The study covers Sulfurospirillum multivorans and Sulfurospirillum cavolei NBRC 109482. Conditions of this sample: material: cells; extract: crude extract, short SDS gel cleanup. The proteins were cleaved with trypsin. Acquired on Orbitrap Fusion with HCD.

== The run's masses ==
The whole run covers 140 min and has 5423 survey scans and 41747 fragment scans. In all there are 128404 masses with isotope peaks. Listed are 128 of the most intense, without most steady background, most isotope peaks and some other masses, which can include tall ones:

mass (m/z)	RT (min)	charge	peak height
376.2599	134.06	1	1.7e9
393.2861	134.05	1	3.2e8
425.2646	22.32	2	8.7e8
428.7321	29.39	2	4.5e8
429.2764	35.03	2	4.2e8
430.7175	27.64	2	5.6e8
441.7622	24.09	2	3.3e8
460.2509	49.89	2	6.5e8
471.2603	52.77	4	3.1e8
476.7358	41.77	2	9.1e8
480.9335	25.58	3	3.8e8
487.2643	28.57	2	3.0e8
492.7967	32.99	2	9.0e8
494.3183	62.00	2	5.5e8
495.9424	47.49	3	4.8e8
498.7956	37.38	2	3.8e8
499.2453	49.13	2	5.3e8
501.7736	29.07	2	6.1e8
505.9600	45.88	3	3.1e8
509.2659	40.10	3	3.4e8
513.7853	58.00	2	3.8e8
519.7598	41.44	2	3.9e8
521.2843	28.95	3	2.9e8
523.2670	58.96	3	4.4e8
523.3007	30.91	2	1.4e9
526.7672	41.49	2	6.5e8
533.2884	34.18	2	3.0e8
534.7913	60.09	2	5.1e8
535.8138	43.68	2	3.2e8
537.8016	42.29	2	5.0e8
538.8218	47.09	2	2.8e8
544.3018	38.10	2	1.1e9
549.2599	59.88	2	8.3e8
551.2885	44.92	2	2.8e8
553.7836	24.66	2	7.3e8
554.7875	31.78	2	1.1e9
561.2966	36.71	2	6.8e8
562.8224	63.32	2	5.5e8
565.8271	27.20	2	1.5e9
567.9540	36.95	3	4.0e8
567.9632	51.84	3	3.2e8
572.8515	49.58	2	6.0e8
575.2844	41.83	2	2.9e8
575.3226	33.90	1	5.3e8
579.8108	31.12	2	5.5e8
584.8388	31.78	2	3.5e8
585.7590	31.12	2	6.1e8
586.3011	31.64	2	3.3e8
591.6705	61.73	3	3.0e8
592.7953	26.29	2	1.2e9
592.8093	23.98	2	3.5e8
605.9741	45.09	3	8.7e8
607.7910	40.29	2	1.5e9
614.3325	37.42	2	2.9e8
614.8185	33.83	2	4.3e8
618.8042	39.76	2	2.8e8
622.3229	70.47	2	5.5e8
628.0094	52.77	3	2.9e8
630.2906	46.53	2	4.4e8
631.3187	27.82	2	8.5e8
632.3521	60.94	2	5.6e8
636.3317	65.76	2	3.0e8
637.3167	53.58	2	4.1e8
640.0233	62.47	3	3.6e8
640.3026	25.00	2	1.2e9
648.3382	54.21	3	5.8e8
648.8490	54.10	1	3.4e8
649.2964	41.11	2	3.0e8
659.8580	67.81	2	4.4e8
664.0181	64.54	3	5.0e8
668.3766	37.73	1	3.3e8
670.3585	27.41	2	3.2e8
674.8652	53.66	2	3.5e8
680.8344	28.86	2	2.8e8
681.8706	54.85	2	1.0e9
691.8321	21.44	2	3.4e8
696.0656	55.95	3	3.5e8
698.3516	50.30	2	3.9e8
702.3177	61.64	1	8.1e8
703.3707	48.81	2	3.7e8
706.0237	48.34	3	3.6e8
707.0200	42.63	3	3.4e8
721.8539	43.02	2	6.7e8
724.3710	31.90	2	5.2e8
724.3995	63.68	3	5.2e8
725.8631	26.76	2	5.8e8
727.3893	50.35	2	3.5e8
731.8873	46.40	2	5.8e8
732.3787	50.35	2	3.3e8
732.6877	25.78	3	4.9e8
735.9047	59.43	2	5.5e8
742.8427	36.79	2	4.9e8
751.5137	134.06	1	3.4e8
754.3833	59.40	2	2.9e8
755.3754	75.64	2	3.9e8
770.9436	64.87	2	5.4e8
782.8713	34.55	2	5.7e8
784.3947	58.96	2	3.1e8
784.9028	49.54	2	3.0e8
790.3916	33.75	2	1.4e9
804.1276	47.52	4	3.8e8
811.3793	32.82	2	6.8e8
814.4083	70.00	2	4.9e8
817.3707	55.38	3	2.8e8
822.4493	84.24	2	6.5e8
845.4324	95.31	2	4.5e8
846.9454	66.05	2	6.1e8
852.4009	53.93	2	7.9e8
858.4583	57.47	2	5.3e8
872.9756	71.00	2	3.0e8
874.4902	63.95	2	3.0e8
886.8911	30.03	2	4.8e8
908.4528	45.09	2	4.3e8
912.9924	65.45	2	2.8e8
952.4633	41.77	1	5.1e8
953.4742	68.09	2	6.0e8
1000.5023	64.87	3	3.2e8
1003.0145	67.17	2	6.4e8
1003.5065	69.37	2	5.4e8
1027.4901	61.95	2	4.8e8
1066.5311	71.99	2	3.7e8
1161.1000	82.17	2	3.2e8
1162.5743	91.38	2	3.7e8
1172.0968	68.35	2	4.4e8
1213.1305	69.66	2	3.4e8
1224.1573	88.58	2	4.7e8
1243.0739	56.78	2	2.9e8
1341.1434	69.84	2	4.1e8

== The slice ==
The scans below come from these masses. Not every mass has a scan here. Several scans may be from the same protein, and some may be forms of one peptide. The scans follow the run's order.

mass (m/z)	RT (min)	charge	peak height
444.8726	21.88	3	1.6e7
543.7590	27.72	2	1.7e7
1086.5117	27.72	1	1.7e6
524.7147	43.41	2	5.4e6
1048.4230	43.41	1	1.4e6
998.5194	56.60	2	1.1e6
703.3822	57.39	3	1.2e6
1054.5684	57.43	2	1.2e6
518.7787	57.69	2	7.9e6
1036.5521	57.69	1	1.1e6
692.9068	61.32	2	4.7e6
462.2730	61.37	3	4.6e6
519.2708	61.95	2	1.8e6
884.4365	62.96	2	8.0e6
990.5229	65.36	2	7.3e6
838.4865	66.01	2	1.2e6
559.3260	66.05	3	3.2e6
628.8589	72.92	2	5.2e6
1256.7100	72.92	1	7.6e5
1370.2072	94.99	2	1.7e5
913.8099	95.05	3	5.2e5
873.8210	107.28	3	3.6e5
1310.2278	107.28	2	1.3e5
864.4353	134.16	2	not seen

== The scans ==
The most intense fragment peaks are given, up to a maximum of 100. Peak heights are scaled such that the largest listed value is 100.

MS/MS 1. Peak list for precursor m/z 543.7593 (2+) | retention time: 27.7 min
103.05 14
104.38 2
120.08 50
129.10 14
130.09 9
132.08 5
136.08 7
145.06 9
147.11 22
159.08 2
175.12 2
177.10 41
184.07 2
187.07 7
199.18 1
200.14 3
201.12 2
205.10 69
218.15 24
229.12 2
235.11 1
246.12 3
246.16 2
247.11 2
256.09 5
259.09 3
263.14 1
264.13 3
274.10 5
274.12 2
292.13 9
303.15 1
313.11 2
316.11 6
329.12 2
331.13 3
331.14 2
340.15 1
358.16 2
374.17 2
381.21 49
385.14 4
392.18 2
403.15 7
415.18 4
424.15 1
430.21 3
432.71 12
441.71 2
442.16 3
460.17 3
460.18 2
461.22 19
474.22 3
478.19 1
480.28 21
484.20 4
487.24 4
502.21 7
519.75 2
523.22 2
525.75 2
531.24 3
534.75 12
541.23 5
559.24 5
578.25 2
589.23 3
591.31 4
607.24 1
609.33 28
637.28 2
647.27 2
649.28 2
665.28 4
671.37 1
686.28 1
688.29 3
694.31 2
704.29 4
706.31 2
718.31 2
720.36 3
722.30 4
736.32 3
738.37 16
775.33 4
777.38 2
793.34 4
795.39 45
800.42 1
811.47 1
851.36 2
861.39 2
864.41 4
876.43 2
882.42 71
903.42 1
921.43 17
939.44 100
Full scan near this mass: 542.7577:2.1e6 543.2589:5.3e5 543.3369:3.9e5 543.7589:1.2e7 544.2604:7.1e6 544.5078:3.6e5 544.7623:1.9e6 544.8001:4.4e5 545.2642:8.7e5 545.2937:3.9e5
Matched peaks:
y1	147.11
y2	218.15
y3	381.21
y4	480.28
y5	609.33
y6	738.37
y7	795.39
y8	882.42
y8(2+)	441.71
y9	939.44
b2	205.10
b3	292.13
b5	478.19
b6	607.24
b7	706.31
y1-H2O	129.10
y1-NH3	130.09
y2-H2O	200.14
y2-NH3	201.12
y5-H2O	591.31
y6-H2O	720.36
y7-H2O	777.38
y8-H2O	864.41
y8-H2O(2+)	432.71
y9-H2O	921.43
y9-H2O(2+)	461.22
b3-H2O	274.12
b4-H2O	331.14
b5-H2O	460.18
b6-H2O	589.23
b7-H2O	688.29
b8-H2O	851.36
a2	177.10
a3	264.13
precursor-H2O(2+)	534.75
int GS	145.06
int GE-CO	159.08
int GE	187.07
int EV	229.12
int YA	235.11
int SGE-H2O	256.09
int EE	259.09
int VY	263.14
int SGE	274.10
int GEE	316.11
int GSGE	331.13
int EEV-H2O	340.15
int EEV	358.16
int EVY-H2O	374.17
int EVY	392.18
int SGEE	403.15
int GEEV	415.18
F immonium	120.08
Y immonium	136.08
Best match: FGSGEEVYAK
Reliability: secure, 99%
Protein: Oxygen-independent coproporphyrinogen III oxidase (SMUL_0352, A0AA86AJE9)

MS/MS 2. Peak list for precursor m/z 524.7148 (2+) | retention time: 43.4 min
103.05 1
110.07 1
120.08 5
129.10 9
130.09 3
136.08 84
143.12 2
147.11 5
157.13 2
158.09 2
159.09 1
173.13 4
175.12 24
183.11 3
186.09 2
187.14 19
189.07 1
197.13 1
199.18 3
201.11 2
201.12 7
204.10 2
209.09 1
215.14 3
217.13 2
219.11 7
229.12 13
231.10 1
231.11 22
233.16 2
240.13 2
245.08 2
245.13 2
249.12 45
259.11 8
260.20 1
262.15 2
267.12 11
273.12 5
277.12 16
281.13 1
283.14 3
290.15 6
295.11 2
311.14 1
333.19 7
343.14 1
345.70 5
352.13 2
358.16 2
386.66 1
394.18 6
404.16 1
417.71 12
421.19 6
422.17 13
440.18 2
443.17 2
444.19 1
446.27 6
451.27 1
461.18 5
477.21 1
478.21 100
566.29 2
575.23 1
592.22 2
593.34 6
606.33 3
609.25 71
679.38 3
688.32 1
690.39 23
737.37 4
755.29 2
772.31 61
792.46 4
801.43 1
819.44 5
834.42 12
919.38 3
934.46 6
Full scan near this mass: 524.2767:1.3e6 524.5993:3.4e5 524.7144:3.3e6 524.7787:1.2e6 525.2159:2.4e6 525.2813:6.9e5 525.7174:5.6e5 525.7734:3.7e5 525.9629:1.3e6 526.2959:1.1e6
Matched peaks:
y1	175.12
y2	290.15
y3	421.19
y4	478.21
y5	609.25
y6	772.31
y6(2+)	386.66
y7	919.38
b2	277.12
b3	440.18
y1-NH3	158.09
y2-NH3	273.12
y3-NH3	404.16
y4-NH3	461.18
y5-NH3	592.22
y6-NH3	755.29
b2-H2O	259.11
b3-H2O	422.17
a2	249.12
int MG	189.07
int YM-CO	267.12
int FY-CO	283.14
int YM	295.11
int FY	311.14
int YMG	352.13
F immonium	120.08
Y immonium	136.08
Best match: EFYMGMDR
Reliability: secure, 99%
Protein: Oxygen-independent coproporphyrinogen III oxidase (SMUL_0352, A0AA86AJE9)

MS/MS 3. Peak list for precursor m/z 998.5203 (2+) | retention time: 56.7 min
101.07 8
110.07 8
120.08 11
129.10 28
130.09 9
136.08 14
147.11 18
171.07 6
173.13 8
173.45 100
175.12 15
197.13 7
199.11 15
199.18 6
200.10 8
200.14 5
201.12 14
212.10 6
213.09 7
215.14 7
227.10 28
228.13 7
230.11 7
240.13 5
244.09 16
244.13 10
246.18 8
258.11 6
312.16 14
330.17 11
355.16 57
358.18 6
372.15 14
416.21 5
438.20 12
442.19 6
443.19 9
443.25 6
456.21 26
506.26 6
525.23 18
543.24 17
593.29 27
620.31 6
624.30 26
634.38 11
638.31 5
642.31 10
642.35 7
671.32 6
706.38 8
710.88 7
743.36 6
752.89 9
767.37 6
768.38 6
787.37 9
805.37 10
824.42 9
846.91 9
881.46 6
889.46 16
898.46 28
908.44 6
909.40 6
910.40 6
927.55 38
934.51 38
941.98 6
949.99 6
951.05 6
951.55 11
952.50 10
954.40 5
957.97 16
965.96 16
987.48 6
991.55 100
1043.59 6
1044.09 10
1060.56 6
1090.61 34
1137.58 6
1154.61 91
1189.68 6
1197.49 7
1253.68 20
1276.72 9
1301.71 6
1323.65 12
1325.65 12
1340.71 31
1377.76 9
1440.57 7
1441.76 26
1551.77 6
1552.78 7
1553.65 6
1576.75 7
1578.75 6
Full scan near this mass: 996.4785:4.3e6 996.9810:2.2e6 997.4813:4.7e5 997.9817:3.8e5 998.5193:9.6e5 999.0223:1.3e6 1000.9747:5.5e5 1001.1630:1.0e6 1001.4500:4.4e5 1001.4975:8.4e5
Matched peaks:
y1	147.11
y2	246.18
y6	634.38
y9	991.55
y10	1154.61
y11	1253.68
y12	1340.71
y13	1441.76
y16(2+)	898.46
y17(2+)	941.98
b2	201.12
b7	743.36
y1-H2O	129.10
y1-NH3	130.09
y9-CH4SO	927.55
y10-CH4SO	1090.61
y10-NH3	1137.58
y11-CH4SO	1189.68
y12-CH4SO	1276.72
y13-CH4SO	1377.76
y14-NH3	1552.78
y16-H2O(2+)	889.46
b6-H2O	638.31
b8-H2O	824.42
b9-H2O	987.48
a2	173.13
int PEQ	355.16
int PLM[Oxidation]	358.18
int QTSV	416.21
int SPEQ	442.19
int PEQT	456.21
int PEQTS	543.24
int PEQTSV	642.31
Q immonium	101.07
Y immonium	136.08
Best match: LSPEQTSVYPLM[Oxidation]TSSLVK
Reliability: secure, 98%
Protein: Oxygen-independent coproporphyrinogen III oxidase (SMUL_0352, A0AA86AJE9)

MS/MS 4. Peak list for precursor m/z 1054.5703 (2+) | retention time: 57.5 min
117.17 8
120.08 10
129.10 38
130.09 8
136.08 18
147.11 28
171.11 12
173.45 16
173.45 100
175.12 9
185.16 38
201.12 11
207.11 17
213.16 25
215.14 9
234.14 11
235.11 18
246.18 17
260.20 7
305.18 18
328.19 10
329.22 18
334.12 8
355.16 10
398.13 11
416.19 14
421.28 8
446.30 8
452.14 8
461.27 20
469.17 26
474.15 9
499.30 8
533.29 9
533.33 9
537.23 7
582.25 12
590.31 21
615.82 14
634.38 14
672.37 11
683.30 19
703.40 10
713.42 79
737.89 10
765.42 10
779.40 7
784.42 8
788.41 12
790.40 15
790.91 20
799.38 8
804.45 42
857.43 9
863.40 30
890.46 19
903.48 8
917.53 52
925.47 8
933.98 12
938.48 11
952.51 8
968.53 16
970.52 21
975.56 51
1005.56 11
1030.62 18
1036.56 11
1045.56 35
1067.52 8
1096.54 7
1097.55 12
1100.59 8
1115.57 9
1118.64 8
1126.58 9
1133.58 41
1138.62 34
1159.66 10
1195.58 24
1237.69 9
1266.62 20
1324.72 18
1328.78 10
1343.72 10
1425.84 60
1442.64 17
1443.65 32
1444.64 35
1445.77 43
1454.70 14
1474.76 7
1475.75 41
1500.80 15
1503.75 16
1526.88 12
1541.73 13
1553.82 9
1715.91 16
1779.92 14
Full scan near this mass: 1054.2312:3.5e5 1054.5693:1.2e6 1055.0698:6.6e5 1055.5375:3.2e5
Relative to scan 3, the neutral mass is about 112.10 Da heavier. Recurring here: that scan's y1, y2 and y6.
Matched peaks:
y1	147.11
y2	246.18
y4	446.30
y5	533.33
y6	634.38
y7	765.42
y9	975.56
y10	1138.62
y11	1237.69
y12	1324.72
y14	1553.82
y16	1779.92
y16(2+)	890.46
y17(2+)	933.98
b3	329.22
b7	784.42
b9	970.52
b10	1133.58
b11(2+)	615.82
b12	1343.72
b12(2+)	672.37
b13	1474.76
b13(2+)	737.89
b14(2+)	788.41
y1-H2O	129.10
y1-NH3	130.09
y17-NH3(2+)	925.47
b9-H2O	952.51
b10-H2O	1115.57
b14-H2O(2+)	779.40
precursor-H2O(2+)	1045.56
int PEQ	355.16
Y immonium	136.08
Best match: KLSPEQTSVYPLMTSSLVK
Reliability: secure, 99%
Protein: Oxygen-independent coproporphyrinogen III oxidase (SMUL_0352, A0AA86AJE9)

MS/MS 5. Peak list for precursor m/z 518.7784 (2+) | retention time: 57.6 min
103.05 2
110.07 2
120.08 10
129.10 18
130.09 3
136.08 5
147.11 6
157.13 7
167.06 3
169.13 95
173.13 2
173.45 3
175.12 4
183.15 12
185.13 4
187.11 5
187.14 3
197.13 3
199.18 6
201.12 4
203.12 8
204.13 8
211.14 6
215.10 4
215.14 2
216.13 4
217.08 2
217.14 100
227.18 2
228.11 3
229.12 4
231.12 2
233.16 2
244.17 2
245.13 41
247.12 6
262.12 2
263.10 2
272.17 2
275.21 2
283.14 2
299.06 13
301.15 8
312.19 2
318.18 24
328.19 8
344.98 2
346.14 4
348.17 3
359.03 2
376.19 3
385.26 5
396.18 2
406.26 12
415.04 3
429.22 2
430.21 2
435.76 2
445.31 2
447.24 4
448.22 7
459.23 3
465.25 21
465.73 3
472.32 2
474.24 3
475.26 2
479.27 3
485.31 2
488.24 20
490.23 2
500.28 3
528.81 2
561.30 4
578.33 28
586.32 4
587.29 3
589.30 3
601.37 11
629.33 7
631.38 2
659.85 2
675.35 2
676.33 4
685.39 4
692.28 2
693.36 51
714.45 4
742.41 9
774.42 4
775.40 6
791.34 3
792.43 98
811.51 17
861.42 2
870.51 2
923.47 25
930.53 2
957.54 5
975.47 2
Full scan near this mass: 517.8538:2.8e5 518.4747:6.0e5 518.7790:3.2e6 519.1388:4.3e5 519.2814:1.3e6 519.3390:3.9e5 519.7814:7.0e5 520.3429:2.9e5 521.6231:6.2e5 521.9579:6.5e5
Matched peaks:
y1	147.11
y2	204.13
y3	318.18
y4	465.25
y5	578.33
y6	693.36
y7	792.43
y8	923.47
b2	245.13
b4	459.23
y1-H2O	129.10
y1-NH3	130.09
y2-NH3	187.11
y3-NH3	301.15
y4-H2O	447.24
y4-NH3	448.22
y5-NH3	561.30
y6-H2O	675.35
y6-NH3	676.33
y7-H2O	774.42
y7-NH3	775.40
a2	217.14
int DL-CO	201.12
int MV-CO	203.12
int VD	215.10
int DL	229.12
int MV	231.12
int FN	262.12
int VDL	328.19
int MVD	346.14
int DLF	376.19
int VDLF	475.26
int DLFN	490.23
F immonium	120.08
Best match: LMVDLFNGK
Reliability: secure, 99%
Protein: Oxygen-independent coproporphyrinogen III oxidase (SMUL_0352, A0AA86AJE9)
Probable second peptide in the scan: IIPIEVVVR/2 at m/z 519.34, with y1 175.12, b2 227.18, y4 472.32, y5 601.37, y6 714.45, y7 811.51

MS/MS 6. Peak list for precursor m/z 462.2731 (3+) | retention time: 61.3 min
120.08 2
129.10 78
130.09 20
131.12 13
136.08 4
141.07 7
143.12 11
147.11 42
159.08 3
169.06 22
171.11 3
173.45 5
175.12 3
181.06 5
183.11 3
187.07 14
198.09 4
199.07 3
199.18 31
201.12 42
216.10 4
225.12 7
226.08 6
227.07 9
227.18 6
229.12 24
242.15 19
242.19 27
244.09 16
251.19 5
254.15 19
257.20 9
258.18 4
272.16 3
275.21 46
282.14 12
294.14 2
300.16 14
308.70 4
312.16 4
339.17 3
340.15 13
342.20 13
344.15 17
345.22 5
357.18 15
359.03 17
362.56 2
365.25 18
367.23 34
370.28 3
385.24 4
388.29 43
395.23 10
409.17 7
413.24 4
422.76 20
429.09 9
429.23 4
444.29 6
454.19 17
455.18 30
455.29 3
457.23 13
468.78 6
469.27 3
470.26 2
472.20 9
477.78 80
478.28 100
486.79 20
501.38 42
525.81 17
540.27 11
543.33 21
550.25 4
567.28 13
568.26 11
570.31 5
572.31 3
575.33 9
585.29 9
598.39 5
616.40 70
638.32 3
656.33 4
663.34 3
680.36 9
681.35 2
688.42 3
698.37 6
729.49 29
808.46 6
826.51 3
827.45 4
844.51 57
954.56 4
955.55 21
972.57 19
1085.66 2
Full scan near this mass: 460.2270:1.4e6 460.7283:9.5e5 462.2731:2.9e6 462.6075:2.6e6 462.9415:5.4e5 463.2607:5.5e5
Matched peaks:
y1	147.11
y2	275.21
y3	388.29
y4	501.38
y4(2+)	251.19
y5	616.40
y5(2+)	308.70
y6	729.49
y6(2+)	365.25
y7	844.51
y7(2+)	422.76
y8	972.57
y8(2+)	486.79
y9	1085.66
y9(2+)	543.33
y9(3+)	362.56
b2	187.07
b3	300.16
b4	413.24
b6	656.33
y1-H2O	129.10
y1-NH3	130.09
y2-H2O	257.20
y2-NH3	258.18
y3-H2O	370.28
y5-H2O	598.39
y7-H2O	826.51
y8-H2O	954.56
y8-NH3	955.55
y8-H2O(2+)	477.78
y8-NH3(2+)	478.28
b2-H2O	169.06
b3-H2O	282.14
b4-H2O	395.23
b6-H2O	638.32
a2	159.08
a3	272.16
a4	385.24
int GL-CO	143.12
int GL	171.11
int LI-CO	199.18
int DL-CO	201.12
int QD-CO	216.10
int LI	227.18
int DL	229.12
int IQ	242.15
int LK	242.19
int QD	244.09
int LDI	342.20
int DLD	344.15
int IQD	357.18
int LDIL	455.29
int DLDI	457.23
int LIQD	470.26
int QDLD	472.20
Best match: EGLIQDLDILKK
Reliability: secure, 99%
Protein: Oxygen-independent coproporphyrinogen III oxidase (SMUL_0352, A0AA86AJE9)

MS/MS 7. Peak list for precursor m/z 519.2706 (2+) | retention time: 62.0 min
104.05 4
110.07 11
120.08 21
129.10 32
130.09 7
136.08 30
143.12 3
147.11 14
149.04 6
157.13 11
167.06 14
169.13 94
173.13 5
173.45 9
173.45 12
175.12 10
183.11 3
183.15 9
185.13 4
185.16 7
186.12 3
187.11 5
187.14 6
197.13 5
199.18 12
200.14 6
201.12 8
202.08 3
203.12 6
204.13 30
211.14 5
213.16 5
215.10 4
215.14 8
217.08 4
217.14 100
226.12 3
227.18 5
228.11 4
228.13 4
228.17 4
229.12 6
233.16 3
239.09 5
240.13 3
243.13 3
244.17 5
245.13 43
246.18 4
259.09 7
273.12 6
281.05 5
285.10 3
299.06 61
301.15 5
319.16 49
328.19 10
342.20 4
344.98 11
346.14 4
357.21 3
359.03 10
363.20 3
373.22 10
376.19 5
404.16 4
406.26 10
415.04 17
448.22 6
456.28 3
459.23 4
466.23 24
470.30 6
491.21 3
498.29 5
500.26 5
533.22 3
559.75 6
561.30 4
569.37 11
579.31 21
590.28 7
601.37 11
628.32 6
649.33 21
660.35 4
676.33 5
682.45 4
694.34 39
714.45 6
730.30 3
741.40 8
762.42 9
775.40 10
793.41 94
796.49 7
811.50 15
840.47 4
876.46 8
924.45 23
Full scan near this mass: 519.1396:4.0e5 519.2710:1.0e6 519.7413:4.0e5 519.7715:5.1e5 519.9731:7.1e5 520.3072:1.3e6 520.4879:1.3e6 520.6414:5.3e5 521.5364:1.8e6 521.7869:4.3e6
Relative to scan 5, the neutral mass is about 0.98 Da heavier. Recurring here: scan 5's b2, b4, y1 and y2. Shifted by that mass: that scan's y3 to 319.16, y4 to 466.23, y5 to 579.31, y6 to 694.34, y7 to 793.41.
Matched peaks:
y1	147.11
y2	204.13
y3	319.16
y4	466.23
y5	579.31
y6	694.34
y7	793.41
y8	924.45
b2	245.13
b4	459.23
y1-H2O	129.10
y1-NH3	130.09
y2-H2O	186.12
y2-NH3	187.11
y3-H2O	301.15
y4-H2O	448.22
y6-H2O	676.33
y7-H2O	775.40
a2	217.14
int DL-CO	201.12
int VD	215.10
int DL	229.12
int VDL	328.19
int MVD	346.14
int DLF	376.19
int DLFN[Deamidated]	491.21
M immonium	104.05
F immonium	120.08
Best match: LMVDLFN[Deamidated]GK
Reliability: secure, 99%
Protein: Oxygen-independent coproporphyrinogen III oxidase (SMUL_0352, A0AA86AJE9)

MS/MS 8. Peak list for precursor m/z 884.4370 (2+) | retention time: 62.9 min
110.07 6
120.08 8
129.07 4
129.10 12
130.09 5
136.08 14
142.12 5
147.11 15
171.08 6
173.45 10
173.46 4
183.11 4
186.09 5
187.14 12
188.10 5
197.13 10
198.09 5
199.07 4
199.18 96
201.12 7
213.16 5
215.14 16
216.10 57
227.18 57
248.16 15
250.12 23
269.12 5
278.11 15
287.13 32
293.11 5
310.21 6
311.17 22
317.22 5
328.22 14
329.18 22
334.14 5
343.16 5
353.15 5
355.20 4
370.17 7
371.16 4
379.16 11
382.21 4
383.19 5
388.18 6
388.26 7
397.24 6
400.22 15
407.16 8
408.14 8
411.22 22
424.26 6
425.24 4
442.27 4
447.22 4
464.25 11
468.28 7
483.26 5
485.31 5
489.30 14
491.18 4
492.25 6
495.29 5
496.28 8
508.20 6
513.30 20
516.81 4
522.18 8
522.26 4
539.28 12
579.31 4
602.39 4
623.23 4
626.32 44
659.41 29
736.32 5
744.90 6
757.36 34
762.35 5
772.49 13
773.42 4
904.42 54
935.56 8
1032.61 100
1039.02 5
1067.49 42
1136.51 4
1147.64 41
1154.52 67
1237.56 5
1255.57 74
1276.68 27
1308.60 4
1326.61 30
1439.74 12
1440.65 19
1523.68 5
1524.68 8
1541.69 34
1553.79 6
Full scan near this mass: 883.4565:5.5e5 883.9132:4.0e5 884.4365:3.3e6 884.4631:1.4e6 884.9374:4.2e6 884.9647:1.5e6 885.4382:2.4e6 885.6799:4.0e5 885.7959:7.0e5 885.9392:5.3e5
Matched peaks:
y1	147.11
y2	248.16
y3	411.22
y4	539.28
y5	626.32
y6	757.36
y7	904.42
y8	1067.49
y9	1154.52
y10	1255.57
y11	1326.61
y12	1440.65
y13	1541.69
b2	227.18
b3	328.22
b4	442.27
b5	513.30
y1-H2O	129.10
y1-NH3	130.09
y4-NH3	522.26
y9-H2O	1136.51
y10-H2O	1237.56
y11-H2O	1308.60
y13-H2O	1523.68
y13-NH3	1524.68
y13-H2O(2+)	762.35
b3-H2O	310.21
b4-H2O	424.26
b4-NH3	425.24
b5-H2O	495.29
b5-NH3	496.28
a2	199.18
a5	485.31
int NA	186.09
int TN-CO	188.10
int TN-H2O	198.09
int TN	216.10
int TNA-H2O	269.12
int TNA	287.13
int SQY	379.16
int TNAT	388.18
int ITNA	400.22
F immonium	120.08
Y immonium	136.08
Best match: LITNATSYFMSQYTK
Reliability: secure, 99%
Protein: Oxygen-independent coproporphyrinogen III oxidase (SMUL_0352, A0AA86AJE9)
Probable second peptide in the scan: ITNYEDPYLGLTAGIK/2 at m/z 884.46, with b2 215.14, y3 317.22, b3 329.18, y4 388.26, y5 489.30, b4 492.25, y6 602.39, y7 659.41, b6 736.32, y8 772.49, y9 935.56, y10 1032.61, y11 1147.64, y12 1276.68, y13 1439.74, y14 1553.79

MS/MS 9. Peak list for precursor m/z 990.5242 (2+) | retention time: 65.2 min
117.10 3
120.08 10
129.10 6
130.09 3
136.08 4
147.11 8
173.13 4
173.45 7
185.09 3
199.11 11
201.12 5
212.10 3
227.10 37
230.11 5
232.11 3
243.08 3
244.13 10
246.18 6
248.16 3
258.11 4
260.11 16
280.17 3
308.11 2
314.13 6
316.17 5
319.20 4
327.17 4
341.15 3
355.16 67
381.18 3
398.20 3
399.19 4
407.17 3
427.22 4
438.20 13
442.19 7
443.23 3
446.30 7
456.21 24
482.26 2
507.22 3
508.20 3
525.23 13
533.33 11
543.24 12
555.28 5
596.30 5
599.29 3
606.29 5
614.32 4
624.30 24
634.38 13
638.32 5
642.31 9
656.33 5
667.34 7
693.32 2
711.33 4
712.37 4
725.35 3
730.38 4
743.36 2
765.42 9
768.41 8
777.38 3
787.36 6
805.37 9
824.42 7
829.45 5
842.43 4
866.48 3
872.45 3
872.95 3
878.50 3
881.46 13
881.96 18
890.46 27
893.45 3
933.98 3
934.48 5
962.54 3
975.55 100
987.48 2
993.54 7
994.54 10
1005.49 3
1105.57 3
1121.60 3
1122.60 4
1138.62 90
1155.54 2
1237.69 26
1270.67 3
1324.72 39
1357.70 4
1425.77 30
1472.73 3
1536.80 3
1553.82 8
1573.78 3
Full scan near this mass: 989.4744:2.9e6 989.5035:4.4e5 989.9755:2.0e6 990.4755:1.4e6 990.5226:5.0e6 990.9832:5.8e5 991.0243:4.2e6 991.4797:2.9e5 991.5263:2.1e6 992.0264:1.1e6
Against scan 3, this peptide measures about 15.99 Da lighter. Recurring here: that scan's b2, b7, y1, y2 and y6. Moved by the same mass: that scan's y9 to 975.55, y10 to 1138.62, y11 to 1237.69, y12 to 1324.72, y13 to 1425.77.
Matched peaks:
y1	147.11
y2	246.18
y4	446.30
y5	533.33
y6	634.38
y7	765.42
y8	878.50
y9	975.55
y10	1138.62
y11	1237.69
y12	1324.72
y13	1425.77
y14	1553.82
y16(2+)	890.46
y17(2+)	933.98
b2	201.12
b4	427.22
b5	555.28
b6	656.33
b7	743.36
b8	842.43
b9	1005.49
y1-H2O	129.10
y1-NH3	130.09
y14-NH3	1536.80
y14-H2O(2+)	768.41
y16-H2O(2+)	881.46
y16-NH3(2+)	881.96
b3-H2O	280.17
b6-H2O	638.32
b7-H2O	725.35
b8-H2O	824.42
b9-H2O	987.48
a2	173.13
int SP	185.09
int PE-CO	199.11
int QT-H2O	212.10
int PE	227.10
int QT	230.11
int EQ	258.11
int SPE	314.13
int PEQ	355.16
int SPEQ	442.19
int PLMT	443.23
int PEQT	456.21
int PEQTS	543.24
int PEQTSV	642.31
Y immonium	136.08
y17(2+) isotope	934.48
Best match: LSPEQTSVYPLMTSSLVK
Reliability: secure, 99%
Protein: Oxygen-independent coproporphyrinogen III oxidase (SMUL_0352, A0AA86AJE9)

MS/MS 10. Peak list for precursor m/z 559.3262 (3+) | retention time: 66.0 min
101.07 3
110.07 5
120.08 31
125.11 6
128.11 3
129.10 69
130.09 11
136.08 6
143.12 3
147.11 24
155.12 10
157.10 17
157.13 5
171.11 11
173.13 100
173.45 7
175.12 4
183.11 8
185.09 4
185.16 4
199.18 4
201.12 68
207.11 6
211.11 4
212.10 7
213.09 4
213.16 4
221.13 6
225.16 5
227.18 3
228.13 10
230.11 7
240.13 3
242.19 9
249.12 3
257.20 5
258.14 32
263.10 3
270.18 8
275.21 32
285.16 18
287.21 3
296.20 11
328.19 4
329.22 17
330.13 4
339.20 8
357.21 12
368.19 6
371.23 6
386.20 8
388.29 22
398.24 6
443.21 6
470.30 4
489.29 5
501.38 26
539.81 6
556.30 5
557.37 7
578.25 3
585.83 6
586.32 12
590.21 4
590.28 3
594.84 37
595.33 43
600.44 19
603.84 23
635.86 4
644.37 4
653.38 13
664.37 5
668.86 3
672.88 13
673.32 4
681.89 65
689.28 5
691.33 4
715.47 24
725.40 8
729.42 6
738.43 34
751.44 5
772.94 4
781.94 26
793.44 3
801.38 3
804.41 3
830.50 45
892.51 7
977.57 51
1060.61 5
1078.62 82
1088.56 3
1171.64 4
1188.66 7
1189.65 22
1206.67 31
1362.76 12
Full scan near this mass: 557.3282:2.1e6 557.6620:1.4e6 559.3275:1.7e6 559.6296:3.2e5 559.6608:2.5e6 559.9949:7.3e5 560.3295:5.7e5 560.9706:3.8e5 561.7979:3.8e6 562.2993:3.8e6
Matched peaks:
y1	147.11
y2	275.21
y3	388.29
y4	501.38
y5	600.44
y6	715.47
y7	830.50
y8	977.57
y8(2+)	489.29
y9	1078.62
y9(2+)	539.81
y10	1206.67
y10(2+)	603.84
y11(2+)	653.38
y12	1362.76
y12(2+)	681.89
y13(2+)	738.43
y14(2+)	781.94
b2	201.12
b4	371.23
b5	470.30
y1-H2O	129.10
y1-NH3	130.09
y2-H2O	257.20
y9-H2O	1060.61
y10-H2O	1188.66
y10-NH3	1189.65
y10-H2O(2+)	594.84
y10-NH3(2+)	595.33
y11-H2O(2+)	644.37
y12-H2O(2+)	672.88
y13-H2O(2+)	729.42
y14-H2O(2+)	772.94
b2-H2O	183.11
b3-H2O	296.20
a2	173.13
int IG-CO	143.12
int GV	157.10
int IG	171.11
int VL-CO	185.16
int LL-CO	199.18
int QT-H2O	212.10
int VL	213.16
int TF-CO	221.13
int LL	227.18
int VQ	228.13
int QT	230.11
int SIG-H2O	240.13
int LK	242.19
int TF	249.12
int SIG	258.14
int FD	263.10
int IGV	270.18
int GVQ	285.16
int DVL	328.19
int DDV	330.13
int SIGV	357.21
int GVQT	386.20
int IGVQ	398.24
int DDVL	443.21
Q immonium	101.07
F immonium	120.08
Best match: LSIGVQTFDDVLLKK
Reliability: secure, 99%
Protein: Oxygen-independent coproporphyrinogen III oxidase (SMUL_0352, A0AA86AJE9)

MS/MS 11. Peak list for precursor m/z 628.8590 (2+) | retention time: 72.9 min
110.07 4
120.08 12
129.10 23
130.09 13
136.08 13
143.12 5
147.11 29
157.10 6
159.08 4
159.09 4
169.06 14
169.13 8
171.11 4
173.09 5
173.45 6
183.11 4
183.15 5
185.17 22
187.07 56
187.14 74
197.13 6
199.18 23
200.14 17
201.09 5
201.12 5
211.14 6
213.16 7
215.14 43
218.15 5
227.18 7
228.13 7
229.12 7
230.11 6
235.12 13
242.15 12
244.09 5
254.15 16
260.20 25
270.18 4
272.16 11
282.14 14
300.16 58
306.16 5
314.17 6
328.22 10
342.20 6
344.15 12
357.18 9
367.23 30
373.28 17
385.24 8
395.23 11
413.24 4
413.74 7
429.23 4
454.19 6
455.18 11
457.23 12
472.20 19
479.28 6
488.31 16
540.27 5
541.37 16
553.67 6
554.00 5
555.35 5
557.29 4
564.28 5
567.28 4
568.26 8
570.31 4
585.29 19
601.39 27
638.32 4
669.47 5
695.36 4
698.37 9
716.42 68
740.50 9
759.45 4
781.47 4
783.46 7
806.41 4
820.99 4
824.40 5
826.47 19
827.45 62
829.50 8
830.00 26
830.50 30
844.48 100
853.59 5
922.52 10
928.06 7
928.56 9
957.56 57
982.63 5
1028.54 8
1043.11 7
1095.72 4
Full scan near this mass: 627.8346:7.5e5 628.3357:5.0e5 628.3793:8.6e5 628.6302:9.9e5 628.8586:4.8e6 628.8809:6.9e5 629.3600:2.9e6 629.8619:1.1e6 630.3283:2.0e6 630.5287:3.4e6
Against scan 6, this peptide measures about 128.09 Da lighter. Recurring here: that scan's b2, b3, b4 and y1. Shifted by that mass: that scan's y3 to 260.20 (y2 here), y4 to 373.28 (y3 here), y5 to 488.31 (y4 here), y6 to 601.39 (y5 here), y7 to 716.42 (y6 here).
Matched peaks:
y1	147.11
y2	260.20
y3	373.28
y4	488.31
y5	601.39
y6	716.42
y7	844.48
y8	957.56
y8(2+)	479.28
b2	187.07
b3	300.16
b4	413.24
y1-H2O	129.10
y1-NH3	130.09
y7-H2O	826.47
y7-NH3	827.45
y7-H2O(2+)	413.74
b2-H2O	169.06
b3-H2O	282.14
b4-H2O	395.23
b6-H2O	638.32
a2	159.08
a3	272.16
a4	385.24
int GL-CO	143.12
int GL	171.11
int LI-CO	199.18
int DL-CO	201.12
int LI	227.18
int DL	229.12
int IQ	242.15
int QD	244.09
int LDI	342.20
int DLD	344.15
int IQD	357.18
int DLDI	457.23
int QDLD	472.20
Best match: EGLIQDLDILK
Reliability: secure, 99%
Protein: Oxygen-independent coproporphyrinogen III oxidase (SMUL_0352, A0AA86AJE9)

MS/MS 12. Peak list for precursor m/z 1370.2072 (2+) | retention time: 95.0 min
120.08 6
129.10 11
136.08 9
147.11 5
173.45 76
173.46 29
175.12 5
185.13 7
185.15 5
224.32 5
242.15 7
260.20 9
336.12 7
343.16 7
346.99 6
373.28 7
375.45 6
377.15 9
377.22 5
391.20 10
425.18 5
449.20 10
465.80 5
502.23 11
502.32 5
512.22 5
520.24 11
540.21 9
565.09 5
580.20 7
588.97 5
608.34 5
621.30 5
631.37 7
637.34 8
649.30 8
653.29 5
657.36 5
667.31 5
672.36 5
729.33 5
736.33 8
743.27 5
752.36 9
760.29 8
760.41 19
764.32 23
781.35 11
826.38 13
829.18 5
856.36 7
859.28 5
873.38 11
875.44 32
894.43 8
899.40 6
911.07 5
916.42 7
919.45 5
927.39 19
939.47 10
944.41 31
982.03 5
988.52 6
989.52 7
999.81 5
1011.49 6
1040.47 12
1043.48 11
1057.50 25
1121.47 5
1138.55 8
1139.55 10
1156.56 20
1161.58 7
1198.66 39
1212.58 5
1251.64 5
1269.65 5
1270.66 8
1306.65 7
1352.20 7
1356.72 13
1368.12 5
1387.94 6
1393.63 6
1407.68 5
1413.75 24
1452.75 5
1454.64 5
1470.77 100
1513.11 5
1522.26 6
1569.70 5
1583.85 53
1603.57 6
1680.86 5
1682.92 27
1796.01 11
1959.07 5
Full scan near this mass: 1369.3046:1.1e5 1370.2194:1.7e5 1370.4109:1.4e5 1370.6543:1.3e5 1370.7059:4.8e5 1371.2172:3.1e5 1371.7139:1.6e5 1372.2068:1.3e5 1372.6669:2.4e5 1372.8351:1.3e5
Matched peaks:
y1	147.11
y2	260.20
y3	373.28
y4	502.32
y5	631.37
y6	760.41
y7	875.44
y8	988.52
y10	1198.66
y12	1356.72
y13	1413.75
y14	1470.77
y15	1583.85
y16	1682.92
y17	1796.01
y18	1959.07
b2	185.13
b3	242.15
b5	520.24
b6	667.31
b7	781.35
b8	944.41
b9	1057.50
b10	1156.56
b11	1269.65
y1-H2O	129.10
y14-H2O	1452.75
b5-H2O	502.23
b6-H2O	649.30
b7-NH3	764.32
b8-NH3	927.39
b9-NH3	1040.47
b10-H2O	1138.55
b10-NH3	1139.55
b11-H2O	1251.64
a8	916.42
int GYD	336.12
int DFN	377.15
int NYL	391.20
int FNY	425.18
int LGYD	449.20
int YDFN	540.21
F immonium	120.08
Y immonium	136.08
y8 isotope	989.52
b11 isotope	1270.66
Best match: ALGYDFNYLVIGGGTPLIDEEELLK
Reliability: secure, 99%
Protein: Oxygen-independent coproporphyrinogen III oxidase (SMUL_0352, A0AA86AJE9)

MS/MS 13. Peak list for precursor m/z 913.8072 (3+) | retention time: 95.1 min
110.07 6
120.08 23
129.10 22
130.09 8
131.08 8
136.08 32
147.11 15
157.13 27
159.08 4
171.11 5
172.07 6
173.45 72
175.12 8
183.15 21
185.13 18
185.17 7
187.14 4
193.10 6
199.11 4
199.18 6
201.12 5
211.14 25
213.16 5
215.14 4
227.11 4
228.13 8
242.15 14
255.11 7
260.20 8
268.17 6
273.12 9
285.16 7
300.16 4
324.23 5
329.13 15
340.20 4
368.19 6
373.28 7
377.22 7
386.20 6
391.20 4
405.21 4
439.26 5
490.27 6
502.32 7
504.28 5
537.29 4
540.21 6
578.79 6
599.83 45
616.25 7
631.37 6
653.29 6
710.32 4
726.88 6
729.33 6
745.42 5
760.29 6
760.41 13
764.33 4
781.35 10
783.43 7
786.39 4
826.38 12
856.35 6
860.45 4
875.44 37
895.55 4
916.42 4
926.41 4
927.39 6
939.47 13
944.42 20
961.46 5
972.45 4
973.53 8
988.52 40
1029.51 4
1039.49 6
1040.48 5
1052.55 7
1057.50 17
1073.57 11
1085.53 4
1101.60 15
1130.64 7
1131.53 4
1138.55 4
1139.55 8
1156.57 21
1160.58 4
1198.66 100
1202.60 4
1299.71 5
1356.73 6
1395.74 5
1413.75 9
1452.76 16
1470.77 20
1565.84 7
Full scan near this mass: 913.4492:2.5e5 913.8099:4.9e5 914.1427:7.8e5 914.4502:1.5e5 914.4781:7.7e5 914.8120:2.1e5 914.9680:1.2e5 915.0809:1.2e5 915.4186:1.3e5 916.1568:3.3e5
The same neutral mass as scan 12, at another charge and at about the same time. Recurring here: that scan's y5, y6, y7, y8, y10, y12, y13 and y14.
Matched peaks:
y1	147.11
y2	260.20
y3	373.28
y3(2+)	187.14
y4	502.32
y5	631.37
y6	760.41
y7	875.44
y8	988.52
y9	1101.60
y10	1198.66
y10(2+)	599.83
y11	1299.71
y12	1356.73
y13	1413.75
y14	1470.77
b2	185.13
b3	242.15
b4	405.21
b7	781.35
b8	944.42
b9	1057.50
b10	1156.57
y1-H2O	129.10
y1-NH3	130.09
y13-H2O	1395.74
y14-H2O	1452.76
y14-H2O(2+)	726.88
y15-H2O	1565.84
y15-H2O(2+)	783.43
b7-NH3	764.33
b8-H2O	926.41
b8-NH3	927.39
b9-H2O	1039.49
b9-NH3	1040.48
b10-H2O	1138.55
b10-NH3	1139.55
a2	157.13
a4	377.22
a8	916.42
a9	1029.51
int GT-CO	131.08
int GT	159.08
int LG	171.11
int GGG	172.07
int PL-CO	183.15
int LV-CO	185.17
int TP	199.11
int PL	211.14
int LV	213.16
int IGG	228.13
int GGGT	273.12
int IGGG	285.16
int PLI	324.23
int NYL	391.20
int PLID	439.26
int NYLV	490.27
int YDFN	540.21
F immonium	120.08
Y immonium	136.08
Best match: ALGYDFNYLVIGGGTPLIDEEELLK
Reliability: secure, 99%
Protein: Oxygen-independent coproporphyrinogen III oxidase (SMUL_0352, A0AA86AJE9)

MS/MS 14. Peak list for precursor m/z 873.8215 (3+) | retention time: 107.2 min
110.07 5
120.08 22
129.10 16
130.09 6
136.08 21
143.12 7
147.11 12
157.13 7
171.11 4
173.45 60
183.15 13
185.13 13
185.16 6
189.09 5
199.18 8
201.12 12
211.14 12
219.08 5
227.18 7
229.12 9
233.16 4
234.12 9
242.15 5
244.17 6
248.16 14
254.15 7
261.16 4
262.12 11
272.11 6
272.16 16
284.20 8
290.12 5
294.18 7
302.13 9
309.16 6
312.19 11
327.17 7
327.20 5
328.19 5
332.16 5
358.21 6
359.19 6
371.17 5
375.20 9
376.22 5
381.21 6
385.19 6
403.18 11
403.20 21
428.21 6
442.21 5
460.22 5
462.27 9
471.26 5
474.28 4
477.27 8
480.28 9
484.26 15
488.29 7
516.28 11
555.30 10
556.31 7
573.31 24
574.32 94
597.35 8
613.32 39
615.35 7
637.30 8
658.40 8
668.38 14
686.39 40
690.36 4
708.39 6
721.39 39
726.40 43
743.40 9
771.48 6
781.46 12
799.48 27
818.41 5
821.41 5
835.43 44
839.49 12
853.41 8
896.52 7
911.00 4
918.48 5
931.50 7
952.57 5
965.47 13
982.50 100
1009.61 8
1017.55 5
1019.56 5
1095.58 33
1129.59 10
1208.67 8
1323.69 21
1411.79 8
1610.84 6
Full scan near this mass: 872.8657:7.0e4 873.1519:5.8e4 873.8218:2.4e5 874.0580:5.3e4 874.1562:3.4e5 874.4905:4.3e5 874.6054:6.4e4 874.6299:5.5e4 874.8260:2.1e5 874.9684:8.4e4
Matched peaks:
y1	147.11
y2	248.16
y3	376.22
y4	477.27
y5	574.32
y6	721.39
y7	835.43
y8	982.50
y9	1095.58
y10	1208.67
y11	1323.69
y14	1610.84
y16(2+)	911.00
b2	185.13
b3	272.16
b4	403.20
b5	516.28
b6	573.31
b7	686.39
b8	799.48
b10	1009.61
b14	1411.79
y1-H2O	129.10
y1-NH3	130.09
y3-H2O	358.21
y3-NH3	359.19
y5-H2O	556.31
y7-NH3	818.41
y8-NH3	965.47
b3-H2O	254.15
b4-H2O	385.19
b6-H2O	555.30
b7-H2O	668.38
b8-H2O	781.46
a2	157.13
a3	244.17
a4	375.20
a5	488.29
a7	658.40
a8	771.48
int LG-CO	143.12
int LG	171.11
int LP-CO	183.15
int TS	189.09
int IL-CO	199.18
int DL-CO	201.12
int LP	211.14
int SM	219.08
int IL	227.18
int DL	229.12
int IF-CO	233.16
int FN-CO	234.12
int IF	261.16
int FN	262.12
int ASM-H2O	272.11
int LGI	284.20
int ASM	290.12
int PIT-H2O	294.18
int SVD	302.13
int PTQ-H2O	309.16
int PIT	312.19
int PTQ	327.17
int VDL	328.19
int SML	332.16
int TSVD	403.18
int PTQT	428.21
int NFPT	460.22
int PITSVD	613.32
F immonium	120.08
Best match: IASMLGILPITSVDLIFNFPTQTK
Reliability: secure, 99%
Protein: Oxygen-independent coproporphyrinogen III oxidase (SMUL_0352, A0AA86AJE9)

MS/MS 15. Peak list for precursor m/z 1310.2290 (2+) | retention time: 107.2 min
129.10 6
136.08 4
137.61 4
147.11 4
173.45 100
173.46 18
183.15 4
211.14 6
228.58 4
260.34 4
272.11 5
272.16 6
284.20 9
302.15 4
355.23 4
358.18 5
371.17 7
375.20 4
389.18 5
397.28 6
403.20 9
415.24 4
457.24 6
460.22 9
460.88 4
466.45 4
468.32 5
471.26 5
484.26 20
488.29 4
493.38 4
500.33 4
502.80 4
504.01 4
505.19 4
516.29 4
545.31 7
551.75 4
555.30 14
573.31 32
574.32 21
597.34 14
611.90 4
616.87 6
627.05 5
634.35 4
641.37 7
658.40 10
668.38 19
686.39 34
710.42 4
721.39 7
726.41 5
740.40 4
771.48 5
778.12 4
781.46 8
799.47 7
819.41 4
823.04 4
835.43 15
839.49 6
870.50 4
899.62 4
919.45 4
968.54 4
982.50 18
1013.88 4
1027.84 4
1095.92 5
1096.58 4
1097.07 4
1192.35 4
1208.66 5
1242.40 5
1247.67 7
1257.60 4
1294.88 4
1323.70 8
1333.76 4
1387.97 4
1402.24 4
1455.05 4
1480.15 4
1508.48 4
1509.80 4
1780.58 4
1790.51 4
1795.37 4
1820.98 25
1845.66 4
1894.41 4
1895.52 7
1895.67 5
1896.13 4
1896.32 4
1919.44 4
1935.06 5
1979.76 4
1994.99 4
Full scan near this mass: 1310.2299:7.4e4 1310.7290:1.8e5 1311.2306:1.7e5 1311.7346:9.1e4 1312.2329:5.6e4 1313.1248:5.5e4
The same neutral mass as scan 14, at another charge and at about the same time. The peaks in common include that scan's b8, y1, y5, y6, y7, y8, y10 and y11.
Matched peaks:
y1	147.11
y5	574.32
y6	721.39
y7	835.43
y8	982.50
y10	1208.66
y11	1323.70
y13	1509.80
y16	1820.98
b3	272.16
b4	403.20
b5	516.29
b6	573.31
b7	686.39
b8	799.47
y1-H2O	129.10
b6-H2O	555.30
b7-H2O	668.38
b8-H2O	781.46
a4	375.20
a5	488.29
a6	545.31
a7	658.40
a8	771.48
int LGI	284.20
int MLG	302.15
int SMLG	389.18
int LGIL	397.28
int MLGI	415.24
Best match: IASMLGILPITSVDLIFNFPTQTK
Reliability: secure, 99%
Protein: Oxygen-independent coproporphyrinogen III oxidase (SMUL_0352, A0AA86AJE9)

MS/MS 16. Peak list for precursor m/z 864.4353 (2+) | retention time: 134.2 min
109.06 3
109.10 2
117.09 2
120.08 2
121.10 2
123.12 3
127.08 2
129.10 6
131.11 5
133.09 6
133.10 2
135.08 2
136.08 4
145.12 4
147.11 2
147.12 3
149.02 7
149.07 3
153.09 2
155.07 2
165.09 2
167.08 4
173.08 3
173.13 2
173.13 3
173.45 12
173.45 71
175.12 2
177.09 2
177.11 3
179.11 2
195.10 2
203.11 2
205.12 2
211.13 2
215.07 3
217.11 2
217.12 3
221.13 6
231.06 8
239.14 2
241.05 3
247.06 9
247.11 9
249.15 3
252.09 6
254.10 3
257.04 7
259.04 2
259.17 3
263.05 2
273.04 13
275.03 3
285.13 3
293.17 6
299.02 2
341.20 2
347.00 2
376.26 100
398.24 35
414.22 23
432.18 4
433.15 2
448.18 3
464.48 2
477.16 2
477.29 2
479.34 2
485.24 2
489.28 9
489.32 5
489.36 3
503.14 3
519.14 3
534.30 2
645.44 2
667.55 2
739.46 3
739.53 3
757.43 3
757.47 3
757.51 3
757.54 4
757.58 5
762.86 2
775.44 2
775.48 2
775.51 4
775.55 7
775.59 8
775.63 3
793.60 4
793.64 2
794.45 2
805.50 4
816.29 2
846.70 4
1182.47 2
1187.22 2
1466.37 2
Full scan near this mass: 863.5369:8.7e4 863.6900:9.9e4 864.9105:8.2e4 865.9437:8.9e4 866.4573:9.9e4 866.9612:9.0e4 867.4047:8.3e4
Matched peaks: no ion series assigned
Best match: none found

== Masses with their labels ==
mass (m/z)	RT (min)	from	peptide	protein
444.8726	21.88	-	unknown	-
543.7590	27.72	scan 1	FGSGEEVYAK	Oxygen-independent coproporphyrinogen III oxidase (A0AA86AJE9)
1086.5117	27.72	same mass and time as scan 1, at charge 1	FGSGEEVYAK	Oxygen-independent coproporphyrinogen III oxidase (A0AA86AJE9)
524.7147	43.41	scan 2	EFYMGMDR	Oxygen-independent coproporphyrinogen III oxidase (A0AA86AJE9)
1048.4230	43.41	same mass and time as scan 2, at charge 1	EFYMGMDR	Oxygen-independent coproporphyrinogen III oxidase (A0AA86AJE9)
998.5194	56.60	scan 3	LSPEQTSVYPLM[Oxidation]TSSLVK	Oxygen-independent coproporphyrinogen III oxidase (A0AA86AJE9)
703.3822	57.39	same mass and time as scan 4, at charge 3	KLSPEQTSVYPLMTSSLVK	Oxygen-independent coproporphyrinogen III oxidase (A0AA86AJE9)
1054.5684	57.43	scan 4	KLSPEQTSVYPLMTSSLVK	Oxygen-independent coproporphyrinogen III oxidase (A0AA86AJE9)
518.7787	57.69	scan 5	LMVDLFNGK	Oxygen-independent coproporphyrinogen III oxidase (A0AA86AJE9)
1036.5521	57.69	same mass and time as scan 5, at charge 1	LMVDLFNGK	Oxygen-independent coproporphyrinogen III oxidase (A0AA86AJE9)
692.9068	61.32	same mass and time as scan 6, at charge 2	EGLIQDLDILKK	Oxygen-independent coproporphyrinogen III oxidase (A0AA86AJE9)
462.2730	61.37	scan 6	EGLIQDLDILKK	Oxygen-independent coproporphyrinogen III oxidase (A0AA86AJE9)
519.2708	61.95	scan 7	LMVDLFN[Deamidated]GK	Oxygen-independent coproporphyrinogen III oxidase (A0AA86AJE9)
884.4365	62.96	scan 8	LITNATSYFMSQYTK	Oxygen-independent coproporphyrinogen III oxidase (A0AA86AJE9)
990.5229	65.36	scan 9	LSPEQTSVYPLMTSSLVK	Oxygen-independent coproporphyrinogen III oxidase (A0AA86AJE9)
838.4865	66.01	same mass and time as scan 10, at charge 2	LSIGVQTFDDVLLKK	Oxygen-independent coproporphyrinogen III oxidase (A0AA86AJE9)
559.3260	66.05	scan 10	LSIGVQTFDDVLLKK	Oxygen-independent coproporphyrinogen III oxidase (A0AA86AJE9)
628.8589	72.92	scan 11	EGLIQDLDILK	Oxygen-independent coproporphyrinogen III oxidase (A0AA86AJE9)
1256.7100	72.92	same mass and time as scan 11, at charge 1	EGLIQDLDILK	Oxygen-independent coproporphyrinogen III oxidase (A0AA86AJE9)
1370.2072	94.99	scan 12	ALGYDFNYLVIGGGTPLIDEEELLK	Oxygen-independent coproporphyrinogen III oxidase (A0AA86AJE9)
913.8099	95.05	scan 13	ALGYDFNYLVIGGGTPLIDEEELLK	Oxygen-independent coproporphyrinogen III oxidase (A0AA86AJE9)
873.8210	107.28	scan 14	IASMLGILPITSVDLIFNFPTQTK	Oxygen-independent coproporphyrinogen III oxidase (A0AA86AJE9)
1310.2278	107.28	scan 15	IASMLGILPITSVDLIFNFPTQTK	Oxygen-independent coproporphyrinogen III oxidase (A0AA86AJE9)
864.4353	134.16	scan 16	unknown	-

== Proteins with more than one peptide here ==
- Scans 1, 2, 3, 4, 5, 6, 7, 8, 9, 10, 11, 12, 13, 14 and 15: 11 peptides of Oxygen-independent coproporphyrinogen III oxidase (SMUL_0352, A0AA86AJE9). These scans cover residues 8-22, 87-111, 149-163, 170-233, 341-349 and 403-410 of its 421 residues.